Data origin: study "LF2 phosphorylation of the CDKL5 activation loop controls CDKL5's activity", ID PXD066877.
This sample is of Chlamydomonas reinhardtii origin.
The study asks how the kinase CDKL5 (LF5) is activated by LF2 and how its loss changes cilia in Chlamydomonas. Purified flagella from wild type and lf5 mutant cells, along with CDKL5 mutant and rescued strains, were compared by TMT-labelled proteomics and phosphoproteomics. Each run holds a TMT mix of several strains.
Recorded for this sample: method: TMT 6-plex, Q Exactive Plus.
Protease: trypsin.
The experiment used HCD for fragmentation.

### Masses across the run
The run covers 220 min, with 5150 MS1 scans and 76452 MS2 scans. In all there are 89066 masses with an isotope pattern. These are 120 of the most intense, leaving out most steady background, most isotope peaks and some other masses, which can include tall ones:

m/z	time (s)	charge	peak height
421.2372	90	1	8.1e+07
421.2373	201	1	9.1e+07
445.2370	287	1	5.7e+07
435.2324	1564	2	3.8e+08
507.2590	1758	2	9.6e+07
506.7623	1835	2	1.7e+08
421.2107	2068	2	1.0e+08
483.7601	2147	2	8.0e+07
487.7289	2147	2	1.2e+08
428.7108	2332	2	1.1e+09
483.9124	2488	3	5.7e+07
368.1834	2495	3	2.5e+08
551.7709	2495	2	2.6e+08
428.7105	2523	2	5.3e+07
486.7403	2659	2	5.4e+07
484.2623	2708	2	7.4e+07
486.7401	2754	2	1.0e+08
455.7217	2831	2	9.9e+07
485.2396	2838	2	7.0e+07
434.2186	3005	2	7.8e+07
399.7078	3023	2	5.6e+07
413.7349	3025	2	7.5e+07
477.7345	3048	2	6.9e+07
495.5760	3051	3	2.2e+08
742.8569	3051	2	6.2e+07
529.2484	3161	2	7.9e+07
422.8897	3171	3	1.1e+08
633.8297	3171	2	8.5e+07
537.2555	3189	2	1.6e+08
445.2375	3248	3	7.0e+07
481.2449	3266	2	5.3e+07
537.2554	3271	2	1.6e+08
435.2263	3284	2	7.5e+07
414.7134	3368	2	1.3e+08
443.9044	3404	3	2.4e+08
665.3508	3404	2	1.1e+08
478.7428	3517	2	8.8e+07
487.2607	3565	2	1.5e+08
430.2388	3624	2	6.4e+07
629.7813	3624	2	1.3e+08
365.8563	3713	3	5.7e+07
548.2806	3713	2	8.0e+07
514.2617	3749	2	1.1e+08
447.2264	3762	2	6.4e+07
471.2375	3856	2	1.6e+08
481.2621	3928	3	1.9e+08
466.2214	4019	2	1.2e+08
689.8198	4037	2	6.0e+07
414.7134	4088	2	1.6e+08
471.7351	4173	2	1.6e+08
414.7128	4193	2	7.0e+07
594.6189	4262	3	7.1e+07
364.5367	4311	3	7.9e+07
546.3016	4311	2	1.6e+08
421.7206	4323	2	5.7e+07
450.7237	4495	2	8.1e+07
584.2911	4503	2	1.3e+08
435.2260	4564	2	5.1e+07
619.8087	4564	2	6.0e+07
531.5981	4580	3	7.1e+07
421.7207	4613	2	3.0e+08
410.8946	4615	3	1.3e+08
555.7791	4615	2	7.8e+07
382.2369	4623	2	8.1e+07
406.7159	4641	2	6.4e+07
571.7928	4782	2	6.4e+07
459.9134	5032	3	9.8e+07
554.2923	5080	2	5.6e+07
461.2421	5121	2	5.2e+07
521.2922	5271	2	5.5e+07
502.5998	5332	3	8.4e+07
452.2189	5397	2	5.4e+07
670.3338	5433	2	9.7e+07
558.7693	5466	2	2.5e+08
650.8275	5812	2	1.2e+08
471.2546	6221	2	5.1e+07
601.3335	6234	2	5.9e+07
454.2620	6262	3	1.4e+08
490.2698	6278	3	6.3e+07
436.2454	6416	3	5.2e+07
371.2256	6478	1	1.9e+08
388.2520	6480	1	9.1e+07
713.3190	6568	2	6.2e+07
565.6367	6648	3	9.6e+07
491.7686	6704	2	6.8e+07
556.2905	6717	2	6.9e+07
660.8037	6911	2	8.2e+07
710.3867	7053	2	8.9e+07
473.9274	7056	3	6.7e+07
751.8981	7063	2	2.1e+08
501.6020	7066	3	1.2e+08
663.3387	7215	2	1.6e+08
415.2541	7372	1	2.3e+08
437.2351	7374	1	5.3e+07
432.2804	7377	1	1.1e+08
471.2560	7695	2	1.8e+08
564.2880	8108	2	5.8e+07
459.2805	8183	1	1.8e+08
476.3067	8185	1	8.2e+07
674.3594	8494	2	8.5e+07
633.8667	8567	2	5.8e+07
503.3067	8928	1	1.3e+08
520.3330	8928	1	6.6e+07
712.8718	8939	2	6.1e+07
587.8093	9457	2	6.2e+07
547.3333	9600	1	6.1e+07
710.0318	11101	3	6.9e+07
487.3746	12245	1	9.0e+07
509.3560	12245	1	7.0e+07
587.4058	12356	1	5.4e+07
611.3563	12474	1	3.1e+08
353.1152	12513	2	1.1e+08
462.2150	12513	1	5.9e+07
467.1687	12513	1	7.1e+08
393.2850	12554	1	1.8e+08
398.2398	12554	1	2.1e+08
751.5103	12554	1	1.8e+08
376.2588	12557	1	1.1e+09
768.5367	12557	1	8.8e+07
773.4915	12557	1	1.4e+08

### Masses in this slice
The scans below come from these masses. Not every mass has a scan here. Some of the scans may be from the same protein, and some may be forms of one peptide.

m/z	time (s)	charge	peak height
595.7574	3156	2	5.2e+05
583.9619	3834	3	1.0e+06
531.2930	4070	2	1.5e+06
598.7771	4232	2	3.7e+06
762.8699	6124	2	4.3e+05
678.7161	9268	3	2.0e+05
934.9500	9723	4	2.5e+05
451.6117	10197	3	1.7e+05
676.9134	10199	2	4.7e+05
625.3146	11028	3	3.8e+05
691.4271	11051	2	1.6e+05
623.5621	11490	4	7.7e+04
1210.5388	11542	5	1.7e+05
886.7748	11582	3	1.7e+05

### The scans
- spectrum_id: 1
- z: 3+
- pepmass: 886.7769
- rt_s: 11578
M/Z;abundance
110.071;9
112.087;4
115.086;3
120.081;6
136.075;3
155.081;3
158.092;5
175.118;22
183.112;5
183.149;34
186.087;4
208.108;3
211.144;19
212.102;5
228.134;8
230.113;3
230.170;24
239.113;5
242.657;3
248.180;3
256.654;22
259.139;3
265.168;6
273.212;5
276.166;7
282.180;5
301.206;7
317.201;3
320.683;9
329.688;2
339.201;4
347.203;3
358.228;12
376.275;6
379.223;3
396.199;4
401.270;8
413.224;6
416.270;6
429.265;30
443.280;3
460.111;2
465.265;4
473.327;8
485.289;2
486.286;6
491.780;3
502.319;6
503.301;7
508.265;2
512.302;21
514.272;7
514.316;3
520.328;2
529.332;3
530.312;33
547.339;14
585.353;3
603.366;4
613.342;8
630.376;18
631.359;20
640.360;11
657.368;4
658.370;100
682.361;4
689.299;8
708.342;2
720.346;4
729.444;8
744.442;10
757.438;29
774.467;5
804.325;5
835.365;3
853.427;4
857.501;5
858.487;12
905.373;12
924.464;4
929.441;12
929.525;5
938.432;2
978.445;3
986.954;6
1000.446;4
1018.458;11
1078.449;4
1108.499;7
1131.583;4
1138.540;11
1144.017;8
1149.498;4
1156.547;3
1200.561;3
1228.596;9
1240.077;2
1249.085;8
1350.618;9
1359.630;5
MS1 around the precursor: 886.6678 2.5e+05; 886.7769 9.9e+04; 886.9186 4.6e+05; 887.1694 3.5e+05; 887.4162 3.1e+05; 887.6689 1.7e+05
Identified fragments: y1 (175.118) | y2 (276.166) | y3 (347.203) | y5 (689.299) | y6 (804.325) | y7 (905.373) | y8 (1018.458) | y10 (1228.596) | b1 (317.201) | b2 (416.270) | b3 (503.301) | b4 (631.359) | b5 (744.442) | b6 (858.487) | b7 (929.525) | b9 (1131.583) | y1-NH3 (158.092) | y2-NH3 (259.139) | y8-H2O (1000.446) | b3-H2O (485.289) | a4 (603.366) | internal TDY[Phospho] (460.111) | imm(R-NH3) (112.087) | imm(Y) (136.075) | intact tag (230.170)
Assignment: [TMT6plex]-SVSQLNASDGQNPILTDY[Phospho]VATR - strong

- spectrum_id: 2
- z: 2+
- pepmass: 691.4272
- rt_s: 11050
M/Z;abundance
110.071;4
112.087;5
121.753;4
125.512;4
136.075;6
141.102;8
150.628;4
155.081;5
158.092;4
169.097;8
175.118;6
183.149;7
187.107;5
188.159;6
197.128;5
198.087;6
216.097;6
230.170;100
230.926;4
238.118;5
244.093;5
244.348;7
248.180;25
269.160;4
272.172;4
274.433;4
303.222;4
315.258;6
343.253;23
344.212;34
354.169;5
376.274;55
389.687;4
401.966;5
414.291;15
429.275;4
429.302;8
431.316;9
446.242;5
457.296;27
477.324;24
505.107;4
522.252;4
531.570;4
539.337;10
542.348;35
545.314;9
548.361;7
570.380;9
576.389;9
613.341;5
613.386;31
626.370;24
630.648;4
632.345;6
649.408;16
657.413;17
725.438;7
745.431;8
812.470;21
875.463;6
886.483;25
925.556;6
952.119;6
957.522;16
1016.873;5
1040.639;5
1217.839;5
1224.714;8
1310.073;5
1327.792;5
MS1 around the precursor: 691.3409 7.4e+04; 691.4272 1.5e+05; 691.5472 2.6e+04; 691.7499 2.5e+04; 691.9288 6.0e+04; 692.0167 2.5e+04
Identified fragments: y1 (376.274) | y2 (539.337) | y3 (626.370) | y4 (725.438) | y5 (812.470) | y6 (925.556) | b1 (344.212) | b2 (457.296) | b3 (570.380) | b4 (657.413) | a2 (429.302) | imm(Y) (136.075) | intact tag (230.170)
Assignment: [TMT6plex]-NLLSVSYK[TMT6plex] - very strong

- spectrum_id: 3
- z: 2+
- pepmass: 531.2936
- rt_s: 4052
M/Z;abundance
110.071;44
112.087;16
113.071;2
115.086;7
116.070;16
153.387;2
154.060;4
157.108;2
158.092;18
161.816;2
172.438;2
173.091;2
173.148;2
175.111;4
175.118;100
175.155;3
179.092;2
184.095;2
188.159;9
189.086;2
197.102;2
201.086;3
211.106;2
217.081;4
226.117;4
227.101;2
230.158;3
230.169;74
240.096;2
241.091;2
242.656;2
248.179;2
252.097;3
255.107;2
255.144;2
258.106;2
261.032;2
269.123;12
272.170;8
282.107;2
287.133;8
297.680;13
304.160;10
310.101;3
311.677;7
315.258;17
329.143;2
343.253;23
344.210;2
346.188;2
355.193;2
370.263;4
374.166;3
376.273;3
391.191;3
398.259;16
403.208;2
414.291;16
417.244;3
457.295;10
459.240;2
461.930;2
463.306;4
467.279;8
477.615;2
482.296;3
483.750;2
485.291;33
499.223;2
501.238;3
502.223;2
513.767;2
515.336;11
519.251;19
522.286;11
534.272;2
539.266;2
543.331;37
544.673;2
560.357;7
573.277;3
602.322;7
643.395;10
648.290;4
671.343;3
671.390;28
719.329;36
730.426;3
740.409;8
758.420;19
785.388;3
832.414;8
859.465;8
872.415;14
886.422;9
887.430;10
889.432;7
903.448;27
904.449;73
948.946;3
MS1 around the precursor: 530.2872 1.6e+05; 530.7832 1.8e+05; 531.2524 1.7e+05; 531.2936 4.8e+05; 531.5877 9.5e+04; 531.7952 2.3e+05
Identified fragments: y1 (175.118) | y2 (304.160) | y3 (391.191) | y4 (519.251) | y5 (648.290) | y6 (719.329) | b1 (343.253) | b2 (414.291) | b3 (543.331) | b4 (671.390) | b5 (758.420) | y1-H2O (157.108) | y1-NH3 (158.092) | y2-NH3 (287.133) | y3-NH3 (374.166) | y4-H2O (501.238) | y4-NH3 (502.223) | b5-H2O (740.409) | a1 (315.258) | a3 (515.336) | a4 (643.395) | a5 (730.426) | prec-H2O++ (522.286) | internal AEQ (329.143) | imm(R-NH3) (112.087) | intact tag (230.169)
Assignment: [TMT6plex]-IAEQSER - very strong

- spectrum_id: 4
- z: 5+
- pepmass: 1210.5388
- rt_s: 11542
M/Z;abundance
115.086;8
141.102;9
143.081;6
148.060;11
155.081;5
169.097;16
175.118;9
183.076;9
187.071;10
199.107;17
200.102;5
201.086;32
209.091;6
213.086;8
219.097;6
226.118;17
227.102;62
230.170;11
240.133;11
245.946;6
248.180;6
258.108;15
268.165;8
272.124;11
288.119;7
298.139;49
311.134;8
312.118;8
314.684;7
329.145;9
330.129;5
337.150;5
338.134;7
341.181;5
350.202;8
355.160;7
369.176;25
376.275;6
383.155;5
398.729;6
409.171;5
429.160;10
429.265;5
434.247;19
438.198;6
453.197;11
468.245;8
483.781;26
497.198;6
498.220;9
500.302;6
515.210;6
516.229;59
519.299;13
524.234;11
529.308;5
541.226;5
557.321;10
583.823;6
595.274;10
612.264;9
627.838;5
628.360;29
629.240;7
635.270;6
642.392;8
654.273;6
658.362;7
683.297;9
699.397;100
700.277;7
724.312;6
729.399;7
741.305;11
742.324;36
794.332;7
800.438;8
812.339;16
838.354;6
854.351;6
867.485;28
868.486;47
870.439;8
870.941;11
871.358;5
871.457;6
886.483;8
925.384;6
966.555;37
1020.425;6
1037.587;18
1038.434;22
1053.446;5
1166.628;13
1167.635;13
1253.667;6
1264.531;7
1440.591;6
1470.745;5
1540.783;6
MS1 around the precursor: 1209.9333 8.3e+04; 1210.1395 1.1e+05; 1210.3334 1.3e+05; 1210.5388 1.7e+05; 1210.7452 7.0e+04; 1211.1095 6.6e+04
Identified fragments: none
Assignment: unknown

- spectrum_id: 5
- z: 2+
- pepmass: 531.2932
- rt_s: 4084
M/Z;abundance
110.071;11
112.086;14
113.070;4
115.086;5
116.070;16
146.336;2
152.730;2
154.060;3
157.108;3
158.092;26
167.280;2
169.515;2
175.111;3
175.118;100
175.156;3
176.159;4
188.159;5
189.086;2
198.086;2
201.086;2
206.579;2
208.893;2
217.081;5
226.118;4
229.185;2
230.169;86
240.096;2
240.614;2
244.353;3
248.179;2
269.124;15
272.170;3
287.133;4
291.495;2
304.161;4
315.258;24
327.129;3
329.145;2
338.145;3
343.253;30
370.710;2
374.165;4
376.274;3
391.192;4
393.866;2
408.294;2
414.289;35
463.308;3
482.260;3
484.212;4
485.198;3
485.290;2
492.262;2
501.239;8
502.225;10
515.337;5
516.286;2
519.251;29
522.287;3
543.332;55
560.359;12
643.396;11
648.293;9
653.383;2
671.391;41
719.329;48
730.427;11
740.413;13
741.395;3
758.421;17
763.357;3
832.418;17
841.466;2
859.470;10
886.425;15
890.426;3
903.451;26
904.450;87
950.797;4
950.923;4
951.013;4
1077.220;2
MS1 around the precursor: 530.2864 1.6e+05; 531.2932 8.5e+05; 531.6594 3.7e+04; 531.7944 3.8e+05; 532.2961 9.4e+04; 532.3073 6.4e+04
The same precursor as scan 3. Shared peaks include scan 3's b4, b5, y1, y2, y3, y4, y5 and y6.
Identified fragments: y1 (175.118) | y2 (304.161) | y3 (391.192) | y4 (519.251) | y5 (648.293) | y6 (719.329) | b1 (343.253) | b2 (414.289) | b3 (543.332) | b4 (671.391) | b5 (758.421) | y1-H2O (157.108) | y1-NH3 (158.092) | y2-NH3 (287.133) | y3-NH3 (374.165) | y4-H2O (501.239) | y4-NH3 (502.225) | b4-H2O (653.383) | b5-H2O (740.413) | b5-NH3 (741.395) | a1 (315.258) | a3 (515.337) | a4 (643.396) | a5 (730.427) | prec-H2O++ (522.287) | internal SE-CO (189.086) | internal AE (201.086) | internal SE (217.081) | internal AEQ (329.145) | imm(R-NH3) (112.086) | intact tag (230.169)
Assignment: [TMT6plex]-IAEQSER - very strong

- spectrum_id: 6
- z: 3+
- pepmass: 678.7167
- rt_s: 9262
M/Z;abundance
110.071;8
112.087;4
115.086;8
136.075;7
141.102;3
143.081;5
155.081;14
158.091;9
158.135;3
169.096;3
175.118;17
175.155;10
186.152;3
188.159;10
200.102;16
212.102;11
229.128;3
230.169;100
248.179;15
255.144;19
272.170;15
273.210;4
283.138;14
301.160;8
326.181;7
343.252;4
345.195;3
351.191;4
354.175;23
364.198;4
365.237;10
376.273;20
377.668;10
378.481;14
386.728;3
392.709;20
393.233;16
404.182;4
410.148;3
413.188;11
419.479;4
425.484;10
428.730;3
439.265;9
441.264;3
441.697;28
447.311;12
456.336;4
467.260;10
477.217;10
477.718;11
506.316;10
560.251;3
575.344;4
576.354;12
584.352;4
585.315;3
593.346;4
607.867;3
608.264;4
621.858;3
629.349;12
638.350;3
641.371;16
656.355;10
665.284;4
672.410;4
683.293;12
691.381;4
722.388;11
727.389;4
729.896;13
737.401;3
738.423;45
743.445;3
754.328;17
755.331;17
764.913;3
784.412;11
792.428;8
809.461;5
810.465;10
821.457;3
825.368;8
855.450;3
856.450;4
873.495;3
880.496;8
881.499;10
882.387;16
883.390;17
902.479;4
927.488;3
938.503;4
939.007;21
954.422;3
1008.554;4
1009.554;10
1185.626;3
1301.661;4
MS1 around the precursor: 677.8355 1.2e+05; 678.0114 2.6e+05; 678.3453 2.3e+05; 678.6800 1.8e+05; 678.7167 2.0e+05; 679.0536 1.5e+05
Identified fragments: y1 (376.273) | y2 (447.311) | y3 (576.354) | y4 (691.381) | y5 (792.428) | y6++ (575.344) | y9++ (764.913) | y10++ (821.457) | b1 (393.233) | b2 (506.316) | b3 (593.346) | b4 (722.388) | b6++ (621.858) | b8++ (729.896) | a1 (365.237) | imm(Y) (136.075) | intact tag (230.169)
Assignment: [TMT6plex]-YLSEYK[TMT6plex]TDEAK[TMT6plex] - strong

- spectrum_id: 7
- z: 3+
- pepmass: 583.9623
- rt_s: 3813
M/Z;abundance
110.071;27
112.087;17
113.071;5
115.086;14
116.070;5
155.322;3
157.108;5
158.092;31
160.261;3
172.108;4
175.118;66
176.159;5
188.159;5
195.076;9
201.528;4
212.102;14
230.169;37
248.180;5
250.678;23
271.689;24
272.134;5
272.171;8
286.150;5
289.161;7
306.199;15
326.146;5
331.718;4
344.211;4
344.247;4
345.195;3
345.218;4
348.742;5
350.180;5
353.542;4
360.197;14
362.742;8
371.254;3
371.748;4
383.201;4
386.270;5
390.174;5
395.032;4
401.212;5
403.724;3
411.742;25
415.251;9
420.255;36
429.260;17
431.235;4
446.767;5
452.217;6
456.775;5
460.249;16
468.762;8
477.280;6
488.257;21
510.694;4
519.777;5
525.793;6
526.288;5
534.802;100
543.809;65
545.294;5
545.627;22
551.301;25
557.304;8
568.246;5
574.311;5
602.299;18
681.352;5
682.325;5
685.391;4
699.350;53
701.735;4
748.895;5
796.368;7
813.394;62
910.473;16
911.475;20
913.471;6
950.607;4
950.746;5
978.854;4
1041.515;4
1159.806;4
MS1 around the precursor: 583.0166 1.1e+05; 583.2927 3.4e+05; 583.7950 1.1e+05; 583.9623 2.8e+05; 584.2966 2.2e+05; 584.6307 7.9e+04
Identified fragments: y1 (175.118) | y3 (289.161) | y4 (360.197) | y5 (431.235) | y6 (488.257) | y7 (602.299) | y8 (699.350) | y8++ (350.180) | y9 (813.394) | b1 (386.270) | b2++ (271.689) | y1-H2O (157.108) | y1-NH3 (158.092) | y3-NH3 (272.134) | y8-NH3 (682.325) | y9-NH3 (796.368) | b3-H3PO4++ (306.199) | b4-H3PO4++ (362.742) | b5-H3PO4++ (420.255) | b6-H3PO4++ (477.280) | prec-H3PO4+++ (551.301) | internal NPN (326.146) | imm(R-NH3) (112.087) | intact tag (230.169)
Assignment: [TMT6plex]-RRS[Phospho]LDNPNGAAGGR - very strong

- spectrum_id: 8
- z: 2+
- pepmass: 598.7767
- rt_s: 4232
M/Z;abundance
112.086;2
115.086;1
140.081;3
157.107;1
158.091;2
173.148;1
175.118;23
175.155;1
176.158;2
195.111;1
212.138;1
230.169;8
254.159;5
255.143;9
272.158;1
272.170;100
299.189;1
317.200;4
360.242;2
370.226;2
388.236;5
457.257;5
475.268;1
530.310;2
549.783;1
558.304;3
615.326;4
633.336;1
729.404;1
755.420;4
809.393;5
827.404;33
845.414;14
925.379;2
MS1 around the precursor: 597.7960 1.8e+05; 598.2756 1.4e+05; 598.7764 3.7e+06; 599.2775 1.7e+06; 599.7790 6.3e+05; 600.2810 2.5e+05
Identified fragments: y1 (175.118) | y2 (272.170) | b1 (317.200) | b2 (388.236) | b3 (475.268) | b7 (925.379) | y1-H2O (157.107) | y1-NH3 (158.091) | y2-H2O (254.159) | y2-NH3 (255.143) | b2-H2O (370.226) | b3-H2O (457.257) | b4-H3PO4 (558.304) | b5-H3PO4 (615.326) | b7-H3PO4 (827.404) | a2 (360.242) | prec-H3PO4++ (549.783) | imm(R-NH3) (112.086) | intact tag (230.169)
Assignment: [TMT6plex]-SAST[Phospho]GPDPR - moderate; [TMT6plex]-SAS[Phospho]TGPDPR - very weak
Too few site-determining ions to place the modification firmly.

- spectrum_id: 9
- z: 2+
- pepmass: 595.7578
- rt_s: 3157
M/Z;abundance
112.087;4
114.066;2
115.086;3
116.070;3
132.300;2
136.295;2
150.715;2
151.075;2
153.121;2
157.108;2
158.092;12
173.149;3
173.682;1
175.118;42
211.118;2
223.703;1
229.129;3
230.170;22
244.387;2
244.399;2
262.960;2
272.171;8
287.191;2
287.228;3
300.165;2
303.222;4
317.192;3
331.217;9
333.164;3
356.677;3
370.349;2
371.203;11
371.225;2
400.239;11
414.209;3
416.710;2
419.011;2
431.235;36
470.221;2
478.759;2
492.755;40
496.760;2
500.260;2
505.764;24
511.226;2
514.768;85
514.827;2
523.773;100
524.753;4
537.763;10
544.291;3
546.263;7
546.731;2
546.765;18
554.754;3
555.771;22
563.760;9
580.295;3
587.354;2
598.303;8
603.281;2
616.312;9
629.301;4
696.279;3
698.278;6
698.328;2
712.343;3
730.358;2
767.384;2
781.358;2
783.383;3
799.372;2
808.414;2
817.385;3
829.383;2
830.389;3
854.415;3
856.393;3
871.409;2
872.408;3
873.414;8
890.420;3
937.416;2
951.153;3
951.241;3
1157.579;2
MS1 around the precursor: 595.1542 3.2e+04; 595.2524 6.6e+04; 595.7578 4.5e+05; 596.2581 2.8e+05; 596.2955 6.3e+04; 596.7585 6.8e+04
Identified fragments: y1 (175.118) | y3 (317.192) | y4 (431.235) | y5 (546.263) | b1 (331.217) | y1-H2O (157.108) | y1-NH3 (158.092) | y2-NH3 (229.129) | y3-NH3 (300.165) | y4-NH3 (414.209) | y6-CH4SO (629.301) | b2-H3PO4 (400.239) | b4-CH4SO (696.279) | a1 (303.222) | a2 (470.221) | prec-H3PO4++ (546.765) | prec-CH4SO++ (563.760) | imm(R-NH3) (112.087) | intact tag (230.170)
Assignment: [TMT6plex]-TS[Phospho]M[Oxidation]DNAAR - strong

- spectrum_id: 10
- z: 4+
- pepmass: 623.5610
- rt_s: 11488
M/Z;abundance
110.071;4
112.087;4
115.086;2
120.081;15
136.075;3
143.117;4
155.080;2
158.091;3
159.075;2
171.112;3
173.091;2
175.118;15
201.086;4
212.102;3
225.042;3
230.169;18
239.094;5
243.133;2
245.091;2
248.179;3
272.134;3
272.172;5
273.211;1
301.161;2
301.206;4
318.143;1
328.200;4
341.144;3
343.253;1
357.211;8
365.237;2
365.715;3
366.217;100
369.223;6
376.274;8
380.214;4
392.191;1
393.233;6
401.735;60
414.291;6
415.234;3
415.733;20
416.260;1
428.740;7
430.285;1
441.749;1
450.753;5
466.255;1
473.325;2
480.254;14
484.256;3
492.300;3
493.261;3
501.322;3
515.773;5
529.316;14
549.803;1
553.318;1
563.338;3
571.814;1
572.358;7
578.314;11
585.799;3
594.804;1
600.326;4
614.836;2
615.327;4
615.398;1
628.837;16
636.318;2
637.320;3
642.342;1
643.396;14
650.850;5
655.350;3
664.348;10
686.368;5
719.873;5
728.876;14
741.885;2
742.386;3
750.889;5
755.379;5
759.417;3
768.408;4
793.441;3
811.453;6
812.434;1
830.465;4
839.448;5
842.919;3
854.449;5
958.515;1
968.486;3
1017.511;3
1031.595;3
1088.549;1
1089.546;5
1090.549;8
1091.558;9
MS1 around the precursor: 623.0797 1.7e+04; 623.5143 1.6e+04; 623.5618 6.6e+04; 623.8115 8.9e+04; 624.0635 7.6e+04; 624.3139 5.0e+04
Identified fragments: none
Assignment: not identified

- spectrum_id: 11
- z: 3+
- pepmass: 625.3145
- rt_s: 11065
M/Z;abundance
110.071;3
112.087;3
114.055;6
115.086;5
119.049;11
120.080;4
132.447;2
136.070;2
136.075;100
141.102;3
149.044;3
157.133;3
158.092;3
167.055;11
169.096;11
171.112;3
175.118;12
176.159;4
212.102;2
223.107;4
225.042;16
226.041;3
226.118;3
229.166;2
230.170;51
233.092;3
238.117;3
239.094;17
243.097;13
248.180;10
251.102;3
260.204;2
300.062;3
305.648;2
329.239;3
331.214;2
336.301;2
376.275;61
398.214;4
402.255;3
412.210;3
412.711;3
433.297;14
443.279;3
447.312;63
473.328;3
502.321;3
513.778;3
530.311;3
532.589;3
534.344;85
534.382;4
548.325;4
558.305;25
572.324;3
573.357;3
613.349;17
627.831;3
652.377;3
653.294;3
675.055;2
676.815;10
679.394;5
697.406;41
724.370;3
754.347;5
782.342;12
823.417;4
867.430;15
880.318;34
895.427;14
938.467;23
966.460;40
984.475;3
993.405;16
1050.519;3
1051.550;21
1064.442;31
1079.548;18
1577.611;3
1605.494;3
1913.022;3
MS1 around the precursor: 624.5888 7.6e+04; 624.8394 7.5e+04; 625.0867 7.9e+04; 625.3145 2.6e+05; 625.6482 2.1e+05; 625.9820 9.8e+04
Identified fragments: y1 (376.275) | y2 (447.312) | y3 (534.344) | y4 (697.406) | b1 (114.055) | b2 (243.097) | b7 (880.318) | b8 (993.405) | b9 (1064.442) | y4-H2O (679.394) | b6-H3PO4 (653.294) | b7-H3PO4 (782.342) | b8-H3PO4 (895.427) | b9-H3PO4 (966.460) | b10-H3PO4 (1079.548) | internal YS-CO (223.107) | internal YS-H2O (233.092) | internal YS (251.102) | imm(R-NH3) (112.087) | imm(Y) (136.075) | intact tag (230.170)
Assignment: [Acetyl]-AEANS[Phospho]RELALYSAK[TMT6plex] - very strong

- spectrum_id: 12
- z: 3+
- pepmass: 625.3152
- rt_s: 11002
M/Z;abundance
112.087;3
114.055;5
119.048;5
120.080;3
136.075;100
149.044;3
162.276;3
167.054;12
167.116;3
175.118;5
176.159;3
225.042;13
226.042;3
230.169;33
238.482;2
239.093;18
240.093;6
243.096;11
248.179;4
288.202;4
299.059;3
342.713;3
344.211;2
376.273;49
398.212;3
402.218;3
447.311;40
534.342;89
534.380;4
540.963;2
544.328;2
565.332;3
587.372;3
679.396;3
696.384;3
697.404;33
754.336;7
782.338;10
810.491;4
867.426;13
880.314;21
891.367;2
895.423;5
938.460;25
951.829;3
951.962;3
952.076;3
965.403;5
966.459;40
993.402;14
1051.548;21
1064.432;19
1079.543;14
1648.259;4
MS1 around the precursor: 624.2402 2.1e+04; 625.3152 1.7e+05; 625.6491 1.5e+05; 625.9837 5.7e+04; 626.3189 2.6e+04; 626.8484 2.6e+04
The same precursor as scan 11. Shared peaks include scan 11's b2, b7, b8, b9, y1, y2, y3 and y4.
Identified fragments: y1 (376.273) | y2 (447.311) | y3 (534.342) | y4 (697.404) | y5 (810.491) | b1 (114.055) | b2 (243.096) | b7 (880.314) | b8 (993.402) | b9 (1064.432) | y4-H2O (679.396) | b7-H3PO4 (782.338) | b8-H3PO4 (895.423) | b9-H3PO4 (966.459) | b10-H3PO4 (1079.543) | a8 (965.403) | imm(R-NH3) (112.087) | imm(Y) (136.075) | intact tag (230.169)
Assignment: [Acetyl]-AEANS[Phospho]RELALYSAK[TMT6plex] - very strong

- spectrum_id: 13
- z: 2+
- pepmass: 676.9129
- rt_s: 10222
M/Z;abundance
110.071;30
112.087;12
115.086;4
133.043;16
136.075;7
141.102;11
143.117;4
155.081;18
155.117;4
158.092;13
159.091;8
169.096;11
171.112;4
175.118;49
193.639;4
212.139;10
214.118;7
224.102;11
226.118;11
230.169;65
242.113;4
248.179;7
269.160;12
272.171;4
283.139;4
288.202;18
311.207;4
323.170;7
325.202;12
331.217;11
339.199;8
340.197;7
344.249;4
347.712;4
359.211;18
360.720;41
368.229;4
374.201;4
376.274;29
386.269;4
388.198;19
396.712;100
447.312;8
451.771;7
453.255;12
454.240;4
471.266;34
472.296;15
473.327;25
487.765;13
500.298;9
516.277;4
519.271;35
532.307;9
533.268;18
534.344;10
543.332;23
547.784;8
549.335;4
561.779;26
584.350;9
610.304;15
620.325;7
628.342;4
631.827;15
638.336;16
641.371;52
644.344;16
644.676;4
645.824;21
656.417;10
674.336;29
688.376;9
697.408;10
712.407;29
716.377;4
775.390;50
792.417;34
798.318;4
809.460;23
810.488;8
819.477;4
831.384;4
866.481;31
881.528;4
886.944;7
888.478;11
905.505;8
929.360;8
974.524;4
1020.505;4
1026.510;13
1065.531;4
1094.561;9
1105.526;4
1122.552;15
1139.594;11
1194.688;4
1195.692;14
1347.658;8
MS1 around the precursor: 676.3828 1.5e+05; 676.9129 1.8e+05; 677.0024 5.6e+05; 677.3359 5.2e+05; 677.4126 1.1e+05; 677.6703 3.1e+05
Against scan 11, this peptide measures about 521.11 Da lighter. The peaks in common include that scan's y1, y2, y3 and y4. Moved by the same mass: scan 11's b7 to 359.211 (b1 here), b8 to 472.296 (b2 here), b9 to 543.332 (b3 here).
Identified fragments: y1 (376.274) | y2 (447.312) | y3 (534.344) | y4 (697.408) | y5 (810.488) | y6 (881.528) | b1 (359.211) | b2 (472.296) | b3 (543.332) | b4 (656.417) | b5 (819.477) | y4-H2O++ (340.197) | a1 (331.217) | imm(Y) (136.075) | intact tag (230.169)
Assignment: [TMT6plex]-ELALYSAK[TMT6plex] - strong

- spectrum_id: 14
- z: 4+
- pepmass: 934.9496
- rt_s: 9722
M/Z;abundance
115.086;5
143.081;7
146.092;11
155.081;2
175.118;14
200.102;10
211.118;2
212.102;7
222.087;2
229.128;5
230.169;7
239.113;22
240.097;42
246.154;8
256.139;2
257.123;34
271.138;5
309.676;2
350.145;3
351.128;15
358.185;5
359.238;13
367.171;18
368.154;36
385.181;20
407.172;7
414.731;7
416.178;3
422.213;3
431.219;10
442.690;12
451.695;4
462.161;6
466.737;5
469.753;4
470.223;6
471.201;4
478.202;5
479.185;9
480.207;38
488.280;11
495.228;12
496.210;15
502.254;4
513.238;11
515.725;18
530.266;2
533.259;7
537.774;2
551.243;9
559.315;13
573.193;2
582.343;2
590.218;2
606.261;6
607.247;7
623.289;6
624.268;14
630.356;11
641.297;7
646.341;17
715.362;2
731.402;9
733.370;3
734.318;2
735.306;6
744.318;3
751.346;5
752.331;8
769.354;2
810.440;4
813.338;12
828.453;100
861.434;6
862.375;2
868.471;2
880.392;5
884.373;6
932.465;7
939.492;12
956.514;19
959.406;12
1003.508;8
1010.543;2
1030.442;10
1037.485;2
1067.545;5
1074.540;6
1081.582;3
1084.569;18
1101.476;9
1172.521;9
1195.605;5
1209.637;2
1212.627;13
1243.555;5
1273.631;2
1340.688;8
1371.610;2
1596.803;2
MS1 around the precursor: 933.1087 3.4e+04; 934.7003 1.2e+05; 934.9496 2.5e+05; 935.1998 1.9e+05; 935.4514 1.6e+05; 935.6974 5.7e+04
Identified fragments: y1 (175.118) | y2 (246.154) | y3 (359.238) | y4 (488.280) | y5 (559.315) | y6 (630.356) | y7 (731.402) | y8 (828.453) | y8++ (414.731) | y9 (956.514) | y10 (1084.569) | y11 (1212.627) | y12 (1340.688) | y14 (1596.803) | b4 (744.318) | b7 (959.406) | b8 (1030.442) | b9 (1101.476) | b10 (1172.521) | b11 (1243.555) | b12 (1371.610) | y2-NH3 (229.128) | y8-H2O (810.440) | y9-NH3 (939.492) | y9-H2O++ (469.753) | y10-NH3 (1067.545) | y11-NH3 (1195.605) | b3-H3PO4 (533.259) | b4-H3PO4 (646.341) | b5-H3PO4 (733.370) | b5-H2O (813.338) | b6-H2O (884.373) | b7-H3PO4 (861.434) | b8-H3PO4 (932.465) | b9-H3PO4 (1003.508) | b9-CH4SO (1037.485) | b10-H3PO4 (1074.540) | b12-H3PO4 (1273.631) | internal AA-CO (115.086) | internal AA (143.081) | internal AQ (200.102) | internal QQ (257.123) | internal AAQ (271.138) | internal QQQ (385.181) | internal PTAAE (470.223) | internal QQQQ (513.238) | intact tag (230.169)
Assignment: [TMT6plex]-SM[Oxidation]S[Phospho]LSAGAAAAQQQQQQQQQQQQQPTAAELAR isolated at M+1 - moderate; [TMT6plex]-S[Phospho]M[Oxidation]SLSAGAAAAQQQQQQQQQQQQQPTAAELAR isolated at M+1 - very weak
Too few site-determining ions to place the modification firmly.

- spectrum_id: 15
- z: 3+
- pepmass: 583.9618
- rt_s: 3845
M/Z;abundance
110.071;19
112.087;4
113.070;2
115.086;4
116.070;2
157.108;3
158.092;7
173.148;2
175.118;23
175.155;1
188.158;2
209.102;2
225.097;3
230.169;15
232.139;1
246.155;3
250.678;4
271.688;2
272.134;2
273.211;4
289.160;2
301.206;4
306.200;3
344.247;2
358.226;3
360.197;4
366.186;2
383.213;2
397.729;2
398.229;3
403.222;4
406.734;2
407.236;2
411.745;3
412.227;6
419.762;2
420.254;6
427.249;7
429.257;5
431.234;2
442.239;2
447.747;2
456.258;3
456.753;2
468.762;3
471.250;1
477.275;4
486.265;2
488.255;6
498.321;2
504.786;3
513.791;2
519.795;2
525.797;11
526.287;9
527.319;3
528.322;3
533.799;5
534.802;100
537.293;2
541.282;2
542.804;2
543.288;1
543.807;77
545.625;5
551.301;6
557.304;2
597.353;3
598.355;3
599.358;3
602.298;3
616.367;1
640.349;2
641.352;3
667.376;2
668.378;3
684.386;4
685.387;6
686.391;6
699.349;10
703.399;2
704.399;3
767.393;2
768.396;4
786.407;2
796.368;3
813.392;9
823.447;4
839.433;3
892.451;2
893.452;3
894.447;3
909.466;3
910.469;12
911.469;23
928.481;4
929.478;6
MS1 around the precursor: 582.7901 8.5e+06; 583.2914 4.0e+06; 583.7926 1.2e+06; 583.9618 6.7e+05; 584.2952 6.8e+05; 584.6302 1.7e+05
The same precursor as scan 7. Recurring here: that scan's y1, y3, y4, y5, y6, y7, y8 and y9.
Identified fragments: y1 (175.118) | y2 (232.139) | y3 (289.160) | y4 (360.197) | y5 (431.234) | y6 (488.255) | y7 (602.298) | y8 (699.349) | y9 (813.392) | b2++ (271.688) | y1-H2O (157.108) | y1-NH3 (158.092) | y3-NH3 (272.134) | y9-NH3 (796.368) | b3-H3PO4++ (306.200) | b5-H3PO4++ (420.254) | b6-H3PO4++ (477.275) | b7-H3PO4++ (525.797) | prec-H3PO4+++ (551.301) | imm(R-NH3) (112.087) | intact tag (230.169)
Assignment: [TMT6plex]-RRS[Phospho]LDNPNGAAGGR - very strong

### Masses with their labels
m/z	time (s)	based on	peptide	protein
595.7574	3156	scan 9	[TMT6plex]-TS[Phospho]M[Oxidation]DNAAR	Mitogen-activated protein kinase (A0A2K3D1L5)
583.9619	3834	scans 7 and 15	[TMT6plex]-RRS[Phospho]LDNPNGAAGGR	Mitogen-activated protein kinase (A0A2K3D1L5)
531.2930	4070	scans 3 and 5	[TMT6plex]-IAEQSER	erb14
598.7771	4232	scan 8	[TMT6plex]-SAST[Phospho]GPDPR (site uncertain)	Uncharacterized protein (A0A2K3CYS3)
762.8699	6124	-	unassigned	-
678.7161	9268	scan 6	[TMT6plex]-YLSEYK[TMT6plex]TDEAK[TMT6plex]	erb14
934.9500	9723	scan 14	[TMT6plex]-SM[Oxidation]S[Phospho]LSAGAAAAQQQQQQQQQQQQQPTAAELAR isolated at M+1 (site uncertain)	Uncharacterized protein (A0A2K3CYS3)
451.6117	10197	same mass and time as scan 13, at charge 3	[TMT6plex]-ELALYSAK[TMT6plex]	erb14
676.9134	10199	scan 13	[TMT6plex]-ELALYSAK[TMT6plex]	erb14
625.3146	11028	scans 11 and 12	[Acetyl]-AEANS[Phospho]RELALYSAK[TMT6plex]	erb14
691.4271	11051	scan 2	[TMT6plex]-NLLSVSYK[TMT6plex]	erb14
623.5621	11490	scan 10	unassigned	-
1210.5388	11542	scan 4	unassigned	-
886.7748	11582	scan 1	[TMT6plex]-SVSQLNASDGQNPILTDY[Phospho]VATR	Mitogen-activated protein kinase (A0A2K3D1L5)

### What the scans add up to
- Scans 1, 7, 9 and 15: 3 peptides of Mitogen-activated protein kinase (CHLRE_13g607300v5, A0A2K3D1L5). These scans cover residues 161-182 and 393-414 of its 433 residues.
- Scans 2, 3, 5, 6, 11, 12 and 13: 5 peptides of 14-3-3-like protein (erb14, Q7X7A7). These scans cover residues 2-22, 48-55 and 136-146 of its 247 residues.
- Scans 8 and 14: 2 peptides of Uncharacterized protein (CHLRE_14g631650v5, A0A2K3CYS3). These scans cover residues 50-58 and 335-366 of its 693 residues.